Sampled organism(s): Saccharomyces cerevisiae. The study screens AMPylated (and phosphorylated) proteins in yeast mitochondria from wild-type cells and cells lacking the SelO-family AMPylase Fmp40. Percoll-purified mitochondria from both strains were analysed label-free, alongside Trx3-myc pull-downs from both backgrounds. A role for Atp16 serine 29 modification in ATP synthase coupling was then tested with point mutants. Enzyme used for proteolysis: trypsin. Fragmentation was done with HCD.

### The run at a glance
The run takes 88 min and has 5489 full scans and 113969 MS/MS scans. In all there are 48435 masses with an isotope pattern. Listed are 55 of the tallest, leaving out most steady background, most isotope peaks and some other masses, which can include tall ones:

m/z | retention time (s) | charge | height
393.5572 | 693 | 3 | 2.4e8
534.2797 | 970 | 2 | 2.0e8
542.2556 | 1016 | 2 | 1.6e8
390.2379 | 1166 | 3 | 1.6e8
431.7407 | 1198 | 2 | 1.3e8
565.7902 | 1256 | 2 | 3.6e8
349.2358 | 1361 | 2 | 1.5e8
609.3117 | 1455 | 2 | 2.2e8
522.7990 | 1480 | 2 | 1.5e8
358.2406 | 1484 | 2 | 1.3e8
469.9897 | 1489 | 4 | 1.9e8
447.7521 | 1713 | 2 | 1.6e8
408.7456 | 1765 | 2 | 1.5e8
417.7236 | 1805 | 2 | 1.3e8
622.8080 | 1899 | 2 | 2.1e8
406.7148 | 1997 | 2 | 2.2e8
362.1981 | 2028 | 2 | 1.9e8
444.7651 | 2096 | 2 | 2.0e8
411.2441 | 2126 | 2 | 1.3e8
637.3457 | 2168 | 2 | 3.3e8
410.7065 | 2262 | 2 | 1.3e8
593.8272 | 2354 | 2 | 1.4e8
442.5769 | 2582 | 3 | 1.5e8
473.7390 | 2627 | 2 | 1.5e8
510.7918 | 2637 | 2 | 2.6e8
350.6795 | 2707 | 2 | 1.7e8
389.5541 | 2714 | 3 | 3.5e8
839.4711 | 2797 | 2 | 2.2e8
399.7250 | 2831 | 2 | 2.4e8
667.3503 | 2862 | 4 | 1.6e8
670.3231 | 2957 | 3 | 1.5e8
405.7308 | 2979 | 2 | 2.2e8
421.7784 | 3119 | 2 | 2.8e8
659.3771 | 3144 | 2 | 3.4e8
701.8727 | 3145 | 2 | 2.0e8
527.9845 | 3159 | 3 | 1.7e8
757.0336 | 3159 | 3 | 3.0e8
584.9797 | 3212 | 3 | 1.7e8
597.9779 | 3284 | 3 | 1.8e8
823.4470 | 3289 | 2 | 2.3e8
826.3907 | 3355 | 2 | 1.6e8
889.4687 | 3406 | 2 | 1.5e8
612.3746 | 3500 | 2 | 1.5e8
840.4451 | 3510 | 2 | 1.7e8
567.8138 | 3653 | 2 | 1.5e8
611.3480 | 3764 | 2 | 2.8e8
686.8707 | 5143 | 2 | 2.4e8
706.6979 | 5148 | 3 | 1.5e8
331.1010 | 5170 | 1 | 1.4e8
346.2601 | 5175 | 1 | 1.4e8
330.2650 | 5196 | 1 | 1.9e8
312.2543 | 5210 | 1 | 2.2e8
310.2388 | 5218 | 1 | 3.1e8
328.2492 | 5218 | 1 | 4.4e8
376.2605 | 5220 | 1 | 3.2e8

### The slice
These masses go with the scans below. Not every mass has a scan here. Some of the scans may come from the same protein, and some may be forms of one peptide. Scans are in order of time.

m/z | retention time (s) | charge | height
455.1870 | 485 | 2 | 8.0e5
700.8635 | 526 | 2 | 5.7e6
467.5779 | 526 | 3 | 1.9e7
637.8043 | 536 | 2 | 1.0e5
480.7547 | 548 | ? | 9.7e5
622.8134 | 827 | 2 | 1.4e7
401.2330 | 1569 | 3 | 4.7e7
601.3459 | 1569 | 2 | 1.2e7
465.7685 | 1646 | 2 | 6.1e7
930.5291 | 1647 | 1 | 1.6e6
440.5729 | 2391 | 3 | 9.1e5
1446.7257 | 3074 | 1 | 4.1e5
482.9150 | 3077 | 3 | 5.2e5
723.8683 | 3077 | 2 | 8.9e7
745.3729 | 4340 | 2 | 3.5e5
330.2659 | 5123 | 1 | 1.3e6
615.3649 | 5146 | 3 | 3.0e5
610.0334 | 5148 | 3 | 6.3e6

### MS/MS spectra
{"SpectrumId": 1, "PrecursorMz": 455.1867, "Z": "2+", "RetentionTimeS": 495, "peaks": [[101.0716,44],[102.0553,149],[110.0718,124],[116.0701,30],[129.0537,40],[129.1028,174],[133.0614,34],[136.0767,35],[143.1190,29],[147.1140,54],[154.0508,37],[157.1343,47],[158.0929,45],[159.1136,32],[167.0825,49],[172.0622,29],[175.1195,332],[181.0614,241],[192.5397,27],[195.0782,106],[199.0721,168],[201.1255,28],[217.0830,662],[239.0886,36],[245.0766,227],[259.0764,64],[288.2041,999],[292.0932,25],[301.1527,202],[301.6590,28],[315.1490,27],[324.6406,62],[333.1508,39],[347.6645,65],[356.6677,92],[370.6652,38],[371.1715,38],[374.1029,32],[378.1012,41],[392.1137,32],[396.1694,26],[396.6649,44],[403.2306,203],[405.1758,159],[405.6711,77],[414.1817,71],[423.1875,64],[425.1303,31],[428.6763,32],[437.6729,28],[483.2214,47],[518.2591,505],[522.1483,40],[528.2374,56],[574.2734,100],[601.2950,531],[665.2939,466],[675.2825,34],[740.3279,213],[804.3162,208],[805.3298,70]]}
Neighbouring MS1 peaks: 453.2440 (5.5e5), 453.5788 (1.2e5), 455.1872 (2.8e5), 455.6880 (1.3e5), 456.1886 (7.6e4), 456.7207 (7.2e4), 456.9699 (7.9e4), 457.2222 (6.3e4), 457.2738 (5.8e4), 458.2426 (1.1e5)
Labelled peaks:
175.1195,y(1)
288.2041,y(2)
403.2306,y(3)
518.2591,y(4)
665.2939,y(5)
333.1508,y(5) 2+
245.0766,b(2)
392.1137,b(3)
158.0929,y(1)-NH3
601.2950,y(5)-CH4SO
301.1527,y(5)-CH4SO 2+
324.6406,y(5)-NH3 2+
374.1029,b(3)-H2O
217.0830,a(2)
423.1875,prec-CH4SO 2+
102.0553,immonium E
Candidate sequences:
#1 DEM[+15.9949]DDLR 99%
From: Mitochondrial outer membrane protein OM45 (OM45, P16547)

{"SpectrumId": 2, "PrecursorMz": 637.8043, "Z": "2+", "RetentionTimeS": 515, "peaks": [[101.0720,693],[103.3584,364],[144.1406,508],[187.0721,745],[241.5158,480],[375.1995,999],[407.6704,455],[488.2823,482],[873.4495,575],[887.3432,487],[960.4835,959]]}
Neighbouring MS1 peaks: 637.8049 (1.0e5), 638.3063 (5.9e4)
Labelled peaks:
375.1995,y(3)
488.2823,y(4)
873.4495,y(7)
960.4835,y(8)
187.0721,b(2)
101.0720,immonium Q
Candidate sequences:
#1 GEQSEQQIAER 99%
From: Mitochondrial outer membrane protein OM45 (OM45, P16547)

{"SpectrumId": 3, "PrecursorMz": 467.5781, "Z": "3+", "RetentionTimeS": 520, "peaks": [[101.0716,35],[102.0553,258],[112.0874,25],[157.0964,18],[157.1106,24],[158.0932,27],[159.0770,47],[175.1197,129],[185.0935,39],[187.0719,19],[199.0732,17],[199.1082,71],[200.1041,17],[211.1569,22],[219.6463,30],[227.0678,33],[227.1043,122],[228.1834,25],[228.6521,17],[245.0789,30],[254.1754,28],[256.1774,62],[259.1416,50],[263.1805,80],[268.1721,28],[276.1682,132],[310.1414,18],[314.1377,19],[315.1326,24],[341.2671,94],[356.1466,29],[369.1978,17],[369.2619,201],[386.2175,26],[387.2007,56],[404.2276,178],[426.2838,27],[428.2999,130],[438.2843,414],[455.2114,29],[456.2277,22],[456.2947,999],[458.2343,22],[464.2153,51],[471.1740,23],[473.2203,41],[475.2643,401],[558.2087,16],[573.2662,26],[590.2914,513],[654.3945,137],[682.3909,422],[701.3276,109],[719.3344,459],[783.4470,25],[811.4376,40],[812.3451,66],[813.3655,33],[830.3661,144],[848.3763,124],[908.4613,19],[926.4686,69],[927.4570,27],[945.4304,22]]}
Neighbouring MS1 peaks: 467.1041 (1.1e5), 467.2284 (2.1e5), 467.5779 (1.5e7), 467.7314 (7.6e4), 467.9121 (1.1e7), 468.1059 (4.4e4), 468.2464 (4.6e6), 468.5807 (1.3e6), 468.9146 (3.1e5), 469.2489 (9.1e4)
Labelled peaks:
175.1197,y(1)
276.1682,y(2)
404.2276,y(3)
475.2643,y(4)
590.2914,y(5)
719.3344,y(6)
848.3763,y(7)
945.4304,y(8)
473.2203,y(8) 2+
256.1774,b(2)
369.2619,b(3)
456.2947,b(4)
228.6521,b(4) 2+
682.3909,b(6)
811.4376,b(7)
926.4686,b(8)
157.1106,y(1)-H2O
158.0932,y(1)-NH3
259.1416,y(2)-NH3
386.2175,y(3)-H2O
387.2007,y(3)-NH3
458.2343,y(4)-NH3
701.3276,y(6)-H2O
830.3661,y(7)-H2O
464.2153,y(8)-H2O 2+
438.2843,b(4)-H2O
219.6463,b(4)-H2O 2+
268.1721,b(5)-H2O 2+
228.1834,a(2)
341.2671,a(3)
428.2999,a(4)
654.3945,a(6)
157.0964,SP-CO internal
159.0770,DA-CO internal
185.0935,SP internal
187.0719,DA internal
199.1082,PE-CO internal
200.1041,AQ internal
227.0678,ED-H2O internal
227.1043,PE internal
245.0789,ED internal
314.1377,SPE internal
315.1326,DAQ internal
356.1466,PEE internal
471.1740,PEED internal
101.0716,immonium Q
102.0553,immonium E
112.0874,immonium R-NH3
Candidate sequences:
#1 RVISPEEDAQTR 99%
From: Mitochondrial outer membrane protein OM45 (OM45, P16547)

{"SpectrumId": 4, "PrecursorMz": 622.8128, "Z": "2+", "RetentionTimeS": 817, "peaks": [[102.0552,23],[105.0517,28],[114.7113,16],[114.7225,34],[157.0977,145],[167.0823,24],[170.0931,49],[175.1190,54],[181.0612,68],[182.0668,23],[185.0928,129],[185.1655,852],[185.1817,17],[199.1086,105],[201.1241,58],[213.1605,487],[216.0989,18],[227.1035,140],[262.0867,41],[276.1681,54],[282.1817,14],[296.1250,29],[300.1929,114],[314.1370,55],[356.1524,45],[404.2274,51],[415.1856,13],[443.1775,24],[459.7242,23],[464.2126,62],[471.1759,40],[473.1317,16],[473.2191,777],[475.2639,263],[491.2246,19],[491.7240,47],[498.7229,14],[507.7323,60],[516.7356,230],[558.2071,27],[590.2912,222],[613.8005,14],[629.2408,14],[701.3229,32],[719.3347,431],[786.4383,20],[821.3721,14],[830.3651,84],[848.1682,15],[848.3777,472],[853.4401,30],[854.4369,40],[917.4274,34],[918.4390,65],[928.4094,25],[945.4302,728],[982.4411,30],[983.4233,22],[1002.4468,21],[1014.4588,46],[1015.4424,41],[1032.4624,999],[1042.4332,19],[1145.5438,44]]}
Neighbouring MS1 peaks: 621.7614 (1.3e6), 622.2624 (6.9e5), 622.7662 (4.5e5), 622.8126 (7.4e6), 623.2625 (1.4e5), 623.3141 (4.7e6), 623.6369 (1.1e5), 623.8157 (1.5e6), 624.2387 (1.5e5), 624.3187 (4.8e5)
Against scan 3, the neutral mass is about 156.10 Da lighter. Recurring here: that scan's y(2), y(3), y(4), y(5), y(6), y(7), y(8) and y(8) 2+. Moved by the same mass: scan 3's b(3) to 213.1605 (b(2) here), b(4) to 300.1929 (b(3) here).
Labelled peaks:
175.1190,y(1)
276.1681,y(2)
404.2274,y(3)
475.2639,y(4)
590.2912,y(5)
719.3347,y(6)
848.3777,y(7)
945.4302,y(8)
473.2191,y(8) 2+
1032.4624,y(9)
516.7356,y(9) 2+
1145.5438,y(10)
213.1605,b(2)
300.1929,b(3)
701.3229,y(6)-H2O
830.3651,y(7)-H2O
928.4094,y(8)-NH3
464.2126,y(8)-H2O 2+
1014.4588,y(9)-H2O
1015.4424,y(9)-NH3
507.7323,y(9)-H2O 2+
282.1817,b(3)-H2O
185.1655,a(2)
613.8005,prec-H2O 2+
157.0977,SP-CO internal
167.0823,SP-H2O internal
185.0928,SP internal
199.1086,PE-CO internal
201.1241,IS internal
227.1035,PE internal
296.1250,SPE-H2O internal
314.1370,SPE internal
443.1775,SPEE internal
471.1759,PEED internal
102.0552,immonium E
Candidate sequences:
#1 VISPEEDAQTR 99%
From: Mitochondrial outer membrane protein OM45 (OM45, P16547)

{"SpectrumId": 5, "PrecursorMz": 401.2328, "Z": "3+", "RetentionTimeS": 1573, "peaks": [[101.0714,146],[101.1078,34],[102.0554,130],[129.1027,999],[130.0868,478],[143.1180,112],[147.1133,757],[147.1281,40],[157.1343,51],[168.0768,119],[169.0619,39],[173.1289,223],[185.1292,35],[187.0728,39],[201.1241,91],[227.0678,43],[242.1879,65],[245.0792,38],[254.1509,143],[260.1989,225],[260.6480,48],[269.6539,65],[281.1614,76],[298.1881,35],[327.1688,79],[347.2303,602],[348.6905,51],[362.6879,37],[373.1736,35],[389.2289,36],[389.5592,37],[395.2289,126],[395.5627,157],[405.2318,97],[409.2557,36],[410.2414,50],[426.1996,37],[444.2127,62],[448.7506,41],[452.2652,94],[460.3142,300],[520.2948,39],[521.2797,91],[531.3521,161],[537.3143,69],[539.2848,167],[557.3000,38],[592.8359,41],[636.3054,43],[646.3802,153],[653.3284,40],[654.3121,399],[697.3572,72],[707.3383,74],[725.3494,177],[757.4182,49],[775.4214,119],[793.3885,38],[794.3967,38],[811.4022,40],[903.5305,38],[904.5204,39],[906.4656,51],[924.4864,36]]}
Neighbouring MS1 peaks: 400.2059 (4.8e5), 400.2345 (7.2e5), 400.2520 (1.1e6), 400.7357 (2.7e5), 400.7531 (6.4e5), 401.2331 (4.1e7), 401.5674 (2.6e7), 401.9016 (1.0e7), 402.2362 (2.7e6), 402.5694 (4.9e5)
Labelled peaks:
147.1133,y(1)
260.1989,y(2)
347.2303,y(3)
460.3142,y(4)
531.3521,y(5)
646.3802,y(6)
775.4214,y(7)
452.2652,y(8) 2+
537.3143,y(10) 2+
129.1027,y(1)-H2O
130.0868,y(1)-NH3
242.1879,y(2)-H2O
757.4182,y(7)-H2O
168.0768,b(2)-H2O
169.0619,b(2)-NH3
281.1614,b(3)-H2O
409.2557,b(4)-H2O
410.2414,b(4)-NH3
539.2848,b(5)-NH3
269.6539,b(5)-H2O 2+
653.3284,b(6)-H2O
654.3121,b(6)-NH3
327.1688,b(6)-H2O 2+
725.3494,b(7)-NH3
362.6879,b(7)-H2O 2+
924.4864,b(9)-H2O
101.0714,a(1)
395.2289,prec-H2O 3+
157.1343,AL-CO internal
173.1289,LS-CO internal
185.1292,AL internal
187.0728,DA internal
201.1241,LS internal
227.0678,ED-H2O internal
245.0792,ED internal
373.1736,KED internal
444.2127,KEDA internal
101.1078,immonium K
102.0554,immonium E
395.5627,prec-H2O 3+ isotope
Candidate sequences:
#1 QGIKEDALSLK 99%
From: Mitochondrial outer membrane protein OM45 (OM45, P16547)

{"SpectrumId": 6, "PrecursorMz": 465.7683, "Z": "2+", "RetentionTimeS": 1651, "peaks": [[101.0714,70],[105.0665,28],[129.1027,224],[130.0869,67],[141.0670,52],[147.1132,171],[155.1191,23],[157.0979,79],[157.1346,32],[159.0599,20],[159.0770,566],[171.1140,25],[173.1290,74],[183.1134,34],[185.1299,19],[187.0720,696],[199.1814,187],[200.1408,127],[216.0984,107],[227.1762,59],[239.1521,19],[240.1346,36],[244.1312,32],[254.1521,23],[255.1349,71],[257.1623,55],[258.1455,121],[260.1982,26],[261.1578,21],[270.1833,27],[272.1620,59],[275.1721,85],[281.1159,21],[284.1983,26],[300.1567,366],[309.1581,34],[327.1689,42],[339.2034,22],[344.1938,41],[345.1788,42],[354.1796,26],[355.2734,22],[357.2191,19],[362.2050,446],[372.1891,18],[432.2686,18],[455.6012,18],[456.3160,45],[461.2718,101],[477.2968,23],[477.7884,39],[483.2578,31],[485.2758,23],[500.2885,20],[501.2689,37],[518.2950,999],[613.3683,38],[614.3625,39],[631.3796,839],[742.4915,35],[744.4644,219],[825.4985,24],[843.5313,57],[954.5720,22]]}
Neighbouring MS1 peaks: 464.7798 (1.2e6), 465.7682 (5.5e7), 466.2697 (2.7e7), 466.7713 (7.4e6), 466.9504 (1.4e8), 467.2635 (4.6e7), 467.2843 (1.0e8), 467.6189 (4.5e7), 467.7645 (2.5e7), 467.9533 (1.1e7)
Labelled peaks:
147.1132,y(1)
275.1721,y(2)
362.2050,y(3)
461.2718,y(4)
518.2950,y(5)
631.3796,y(6)
744.4644,y(7)
187.0720,b(2)
300.1567,b(3)
129.1027,y(1)-H2O
130.0869,y(1)-NH3
257.1623,y(2)-H2O
258.1455,y(2)-NH3
344.1938,y(3)-H2O
345.1788,y(3)-NH3
500.2885,y(5)-H2O
501.2689,y(5)-NH3
613.3683,y(6)-H2O
159.0770,a(2)
272.1620,a(3)
157.0979,GV internal
157.1346,AL-CO internal
171.1140,LG internal
185.1299,AL internal
199.1814,LL-CO internal
216.0984,SQ internal
227.1762,LL internal
244.1312,GVS internal
270.1833,LGV internal
284.1983,LLG internal
372.1891,GVSQ internal
101.0714,immonium Q
Candidate sequences:
#1 DALLGVSQK 99%
From: Mitochondrial outer membrane protein OM45 (OM45, P16547)

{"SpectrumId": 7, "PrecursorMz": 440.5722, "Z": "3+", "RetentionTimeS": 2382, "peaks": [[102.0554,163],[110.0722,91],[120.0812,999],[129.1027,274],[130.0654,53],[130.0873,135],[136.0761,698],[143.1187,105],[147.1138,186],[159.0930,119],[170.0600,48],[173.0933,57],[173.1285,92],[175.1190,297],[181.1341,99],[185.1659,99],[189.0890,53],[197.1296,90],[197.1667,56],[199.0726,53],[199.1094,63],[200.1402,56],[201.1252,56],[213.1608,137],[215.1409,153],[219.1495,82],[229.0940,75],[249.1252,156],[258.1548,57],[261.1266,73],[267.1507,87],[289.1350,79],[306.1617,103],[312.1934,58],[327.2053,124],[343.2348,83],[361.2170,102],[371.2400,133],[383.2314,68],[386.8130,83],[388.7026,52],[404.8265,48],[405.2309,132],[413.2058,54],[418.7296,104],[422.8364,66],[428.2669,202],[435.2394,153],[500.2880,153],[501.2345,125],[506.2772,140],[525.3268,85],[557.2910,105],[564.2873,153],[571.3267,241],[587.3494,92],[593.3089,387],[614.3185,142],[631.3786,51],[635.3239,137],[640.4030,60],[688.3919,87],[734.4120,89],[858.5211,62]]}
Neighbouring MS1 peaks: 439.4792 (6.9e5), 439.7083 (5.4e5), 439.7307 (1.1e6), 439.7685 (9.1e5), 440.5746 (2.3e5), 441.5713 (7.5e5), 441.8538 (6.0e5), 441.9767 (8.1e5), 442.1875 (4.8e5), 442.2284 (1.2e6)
Labelled peaks:
175.1190,y(1)
306.1617,y(2)
405.2309,y(3)
506.2772,y(4)
593.3089,y(5)
501.2345,b(4)
614.3185,b(5)
289.1350,y(2)-NH3
688.3919,y(6)-H2O
102.0554,immonium E
Candidate sequences:
#1 NEKELLSTVMR 99%
From: Mitochondrial outer membrane protein OM45 (OM45, P16547)
Likely co-fragmented peptide: KWIPYAELM[+15.9949]R, 3+, precursor 441.57. Ions: b(3) 428.2669, y(3) 435.2394, y(4) 564.2873, y(5) 635.3239

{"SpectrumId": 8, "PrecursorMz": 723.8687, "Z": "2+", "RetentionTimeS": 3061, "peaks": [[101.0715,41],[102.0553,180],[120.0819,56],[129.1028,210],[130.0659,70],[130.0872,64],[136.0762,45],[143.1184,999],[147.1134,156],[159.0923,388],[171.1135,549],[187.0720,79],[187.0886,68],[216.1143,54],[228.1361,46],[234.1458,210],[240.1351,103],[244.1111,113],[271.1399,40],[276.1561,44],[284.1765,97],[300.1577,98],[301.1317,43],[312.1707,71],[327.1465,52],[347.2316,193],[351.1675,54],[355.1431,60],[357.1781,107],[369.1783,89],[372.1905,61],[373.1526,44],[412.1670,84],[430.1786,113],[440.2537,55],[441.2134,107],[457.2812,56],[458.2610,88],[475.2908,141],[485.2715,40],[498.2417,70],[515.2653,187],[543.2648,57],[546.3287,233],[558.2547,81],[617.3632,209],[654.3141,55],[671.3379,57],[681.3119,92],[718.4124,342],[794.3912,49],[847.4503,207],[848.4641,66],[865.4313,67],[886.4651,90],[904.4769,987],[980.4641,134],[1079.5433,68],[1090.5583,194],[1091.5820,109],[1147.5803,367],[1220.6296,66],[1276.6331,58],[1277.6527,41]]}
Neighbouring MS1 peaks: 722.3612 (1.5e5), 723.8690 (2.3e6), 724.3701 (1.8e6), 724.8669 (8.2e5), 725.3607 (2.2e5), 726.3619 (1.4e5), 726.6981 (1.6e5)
Labelled peaks:
147.1134,y(1)
234.1458,y(2)
347.2316,y(3)
475.2908,y(4)
546.3287,y(5)
617.3632,y(6)
718.4124,y(7)
847.4503,y(8)
904.4769,y(9)
1090.5583,y(10)
1147.5803,y(11)
1276.6331,y(12)
171.1135,b(2)
300.1577,b(3)
357.1781,b(4)
543.2648,b(5)
129.1028,y(1)-H2O
130.0872,y(1)-NH3
457.2812,y(4)-H2O
458.2610,y(4)-NH3
886.4651,y(9)-H2O
143.1184,a(2)
515.2653,a(5)
187.0720,EG internal
216.1143,GW-CO internal
244.1111,GW internal
271.1399,AAQ internal
301.1317,GWG internal
355.1431,EGW-H2O internal
372.1905,TAAQ internal
373.1526,EGW internal
101.0715,immonium Q
102.0553,immonium E
159.0923,immonium W
Candidate sequences:
#1 GLEGWGETAAQLSK 99%
From: Mitochondrial outer membrane protein OM45 (OM45, P16547)

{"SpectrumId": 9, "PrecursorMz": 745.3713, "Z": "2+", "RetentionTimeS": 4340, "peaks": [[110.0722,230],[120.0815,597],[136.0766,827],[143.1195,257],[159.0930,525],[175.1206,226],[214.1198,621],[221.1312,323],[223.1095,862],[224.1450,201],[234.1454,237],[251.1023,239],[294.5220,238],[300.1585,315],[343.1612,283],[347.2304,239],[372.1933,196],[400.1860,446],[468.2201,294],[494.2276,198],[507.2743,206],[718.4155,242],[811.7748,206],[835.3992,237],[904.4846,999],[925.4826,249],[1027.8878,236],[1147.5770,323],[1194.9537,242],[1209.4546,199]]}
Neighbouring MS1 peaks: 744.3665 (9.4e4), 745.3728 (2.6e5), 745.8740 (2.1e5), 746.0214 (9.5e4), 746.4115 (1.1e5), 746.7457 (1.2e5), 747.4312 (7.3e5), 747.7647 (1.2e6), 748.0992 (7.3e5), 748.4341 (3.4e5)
Compared with scan 8, the neutral mass is about 43.01 Da heavier. Shared peaks include that scan's y(2), y(3), y(7), y(9) and y(11). Moved by the same mass: that scan's b(2) to 214.1198, b(3) to 343.1612, b(4) to 400.1860.
Labelled peaks:
234.1454,y(2)
347.2304,y(3)
718.4155,y(7)
904.4846,y(9)
1147.5770,y(11)
214.1198,b(2)
343.1612,b(3)
400.1860,b(4)
300.1585,LEG internal
159.0930,immonium W
Candidate sequences:
#1 [+43.0058]-GLEGWGETAAQLSK 90%
From: Mitochondrial outer membrane protein OM45 (OM45, P16547)

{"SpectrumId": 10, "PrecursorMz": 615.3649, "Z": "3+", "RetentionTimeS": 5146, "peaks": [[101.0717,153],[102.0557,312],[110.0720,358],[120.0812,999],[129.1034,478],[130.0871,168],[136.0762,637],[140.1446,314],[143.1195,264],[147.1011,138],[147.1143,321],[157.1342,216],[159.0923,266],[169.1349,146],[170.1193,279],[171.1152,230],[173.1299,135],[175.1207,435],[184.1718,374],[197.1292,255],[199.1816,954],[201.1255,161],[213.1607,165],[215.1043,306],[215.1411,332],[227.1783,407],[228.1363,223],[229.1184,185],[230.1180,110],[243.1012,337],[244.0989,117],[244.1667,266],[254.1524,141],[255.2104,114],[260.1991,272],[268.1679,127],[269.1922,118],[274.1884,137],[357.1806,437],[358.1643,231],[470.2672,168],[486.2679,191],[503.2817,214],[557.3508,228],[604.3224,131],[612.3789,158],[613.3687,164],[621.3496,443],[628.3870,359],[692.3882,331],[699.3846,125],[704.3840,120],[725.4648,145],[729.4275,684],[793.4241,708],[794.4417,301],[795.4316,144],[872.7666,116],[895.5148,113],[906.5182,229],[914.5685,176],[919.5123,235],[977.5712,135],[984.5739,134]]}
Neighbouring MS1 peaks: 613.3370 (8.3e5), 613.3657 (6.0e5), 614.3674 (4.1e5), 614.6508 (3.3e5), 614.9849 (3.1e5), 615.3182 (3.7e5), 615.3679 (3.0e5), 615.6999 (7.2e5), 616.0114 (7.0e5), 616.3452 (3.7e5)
Labelled peaks:
175.1207,y(1)
274.1884,y(2)
621.3496,y(5)
692.3882,y(6)
793.4241,y(7)
906.5182,y(8)
227.1783,b(2)
612.3789,b(7)
725.4648,b(8)
557.3508,y(5)-CH4SO
604.3224,y(5)-NH3
628.3870,y(6)-CH4SO
199.1816,a(2)
230.1180,SAA internal
Candidate sequences:
#1 IIVGSAALAAAITASIM[+15.9949]VR 99%
From: Mitochondrial outer membrane protein OM45 (OM45, P16547)

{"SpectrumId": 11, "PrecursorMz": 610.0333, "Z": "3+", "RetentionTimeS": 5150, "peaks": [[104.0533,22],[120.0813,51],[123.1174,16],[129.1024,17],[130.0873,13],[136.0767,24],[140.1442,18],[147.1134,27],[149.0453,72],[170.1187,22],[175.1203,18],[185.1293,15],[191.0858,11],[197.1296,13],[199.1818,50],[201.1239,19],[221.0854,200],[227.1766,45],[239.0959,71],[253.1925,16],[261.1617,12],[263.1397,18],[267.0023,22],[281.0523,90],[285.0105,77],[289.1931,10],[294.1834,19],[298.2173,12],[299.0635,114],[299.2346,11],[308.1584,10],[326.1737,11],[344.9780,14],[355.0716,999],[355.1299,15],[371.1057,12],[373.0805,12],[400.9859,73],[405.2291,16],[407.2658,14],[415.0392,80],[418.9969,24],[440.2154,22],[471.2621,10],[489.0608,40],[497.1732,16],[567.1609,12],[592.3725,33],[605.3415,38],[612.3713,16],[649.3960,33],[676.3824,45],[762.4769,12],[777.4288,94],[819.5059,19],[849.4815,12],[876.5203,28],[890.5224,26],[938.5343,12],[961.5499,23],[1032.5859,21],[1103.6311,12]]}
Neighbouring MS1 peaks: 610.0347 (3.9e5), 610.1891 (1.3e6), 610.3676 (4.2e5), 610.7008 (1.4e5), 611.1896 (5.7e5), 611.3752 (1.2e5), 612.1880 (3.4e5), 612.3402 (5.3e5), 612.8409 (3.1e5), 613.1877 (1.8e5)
Relative to scan 10, the neutral mass is about 15.99 Da lighter. Recurring here: that scan's b(2), b(7) and y(1). Moved by the same mass: that scan's y(5) to 605.3415, y(6) to 676.3824, y(7) to 777.4288, y(8) to 890.5224.
Labelled peaks:
175.1203,y(1)
405.2291,y(3)
605.3415,y(5)
676.3824,y(6)
777.4288,y(7)
890.5224,y(8)
961.5499,y(9)
1032.5859,y(10)
1103.6311,y(11)
227.1766,b(2)
612.3713,b(7)
849.4815,y(18)-NH3 2+
199.1818,a(2)
104.0533,immonium M
Candidate sequences:
#1 IIVGSAALAAAITASIMVR 90%
From: Mitochondrial outer membrane protein OM45 (OM45, P16547)

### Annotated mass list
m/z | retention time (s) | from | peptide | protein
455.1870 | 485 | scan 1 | DEM[+15.9949]DDLR | OM45
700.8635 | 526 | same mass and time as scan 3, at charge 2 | RVISPEEDAQTR | OM45
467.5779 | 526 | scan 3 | RVISPEEDAQTR | OM45
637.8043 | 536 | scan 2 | GEQSEQQIAER | OM45
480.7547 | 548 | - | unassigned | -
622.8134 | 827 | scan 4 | VISPEEDAQTR | OM45
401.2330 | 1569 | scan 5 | QGIKEDALSLK | OM45
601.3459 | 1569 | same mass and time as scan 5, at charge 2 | QGIKEDALSLK | OM45
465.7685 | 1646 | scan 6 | DALLGVSQK | OM45
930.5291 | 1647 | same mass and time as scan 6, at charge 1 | DALLGVSQK | OM45
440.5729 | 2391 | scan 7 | NEKELLSTVMR | OM45
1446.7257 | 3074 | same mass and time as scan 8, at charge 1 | GLEGWGETAAQLSK | OM45
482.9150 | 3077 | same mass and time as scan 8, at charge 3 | GLEGWGETAAQLSK | OM45
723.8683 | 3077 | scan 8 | GLEGWGETAAQLSK | OM45
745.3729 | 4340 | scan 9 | [+43.0058]-GLEGWGETAAQLSK | OM45
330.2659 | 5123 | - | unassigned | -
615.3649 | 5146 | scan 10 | IIVGSAALAAAITASIM[+15.9949]VR | OM45
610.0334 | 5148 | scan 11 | IIVGSAALAAAITASIMVR | OM45

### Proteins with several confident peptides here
- Scans 1, 2, 3, 4, 5, 6, 7, 8, 9, 10 and 11: 9 peptides of Mitochondrial outer membrane protein OM45 (OM45, P16547). These scans cover residues 5-23, 61-80, 91-102, 150-160, 270-280 and 284-304 of its 393 residues.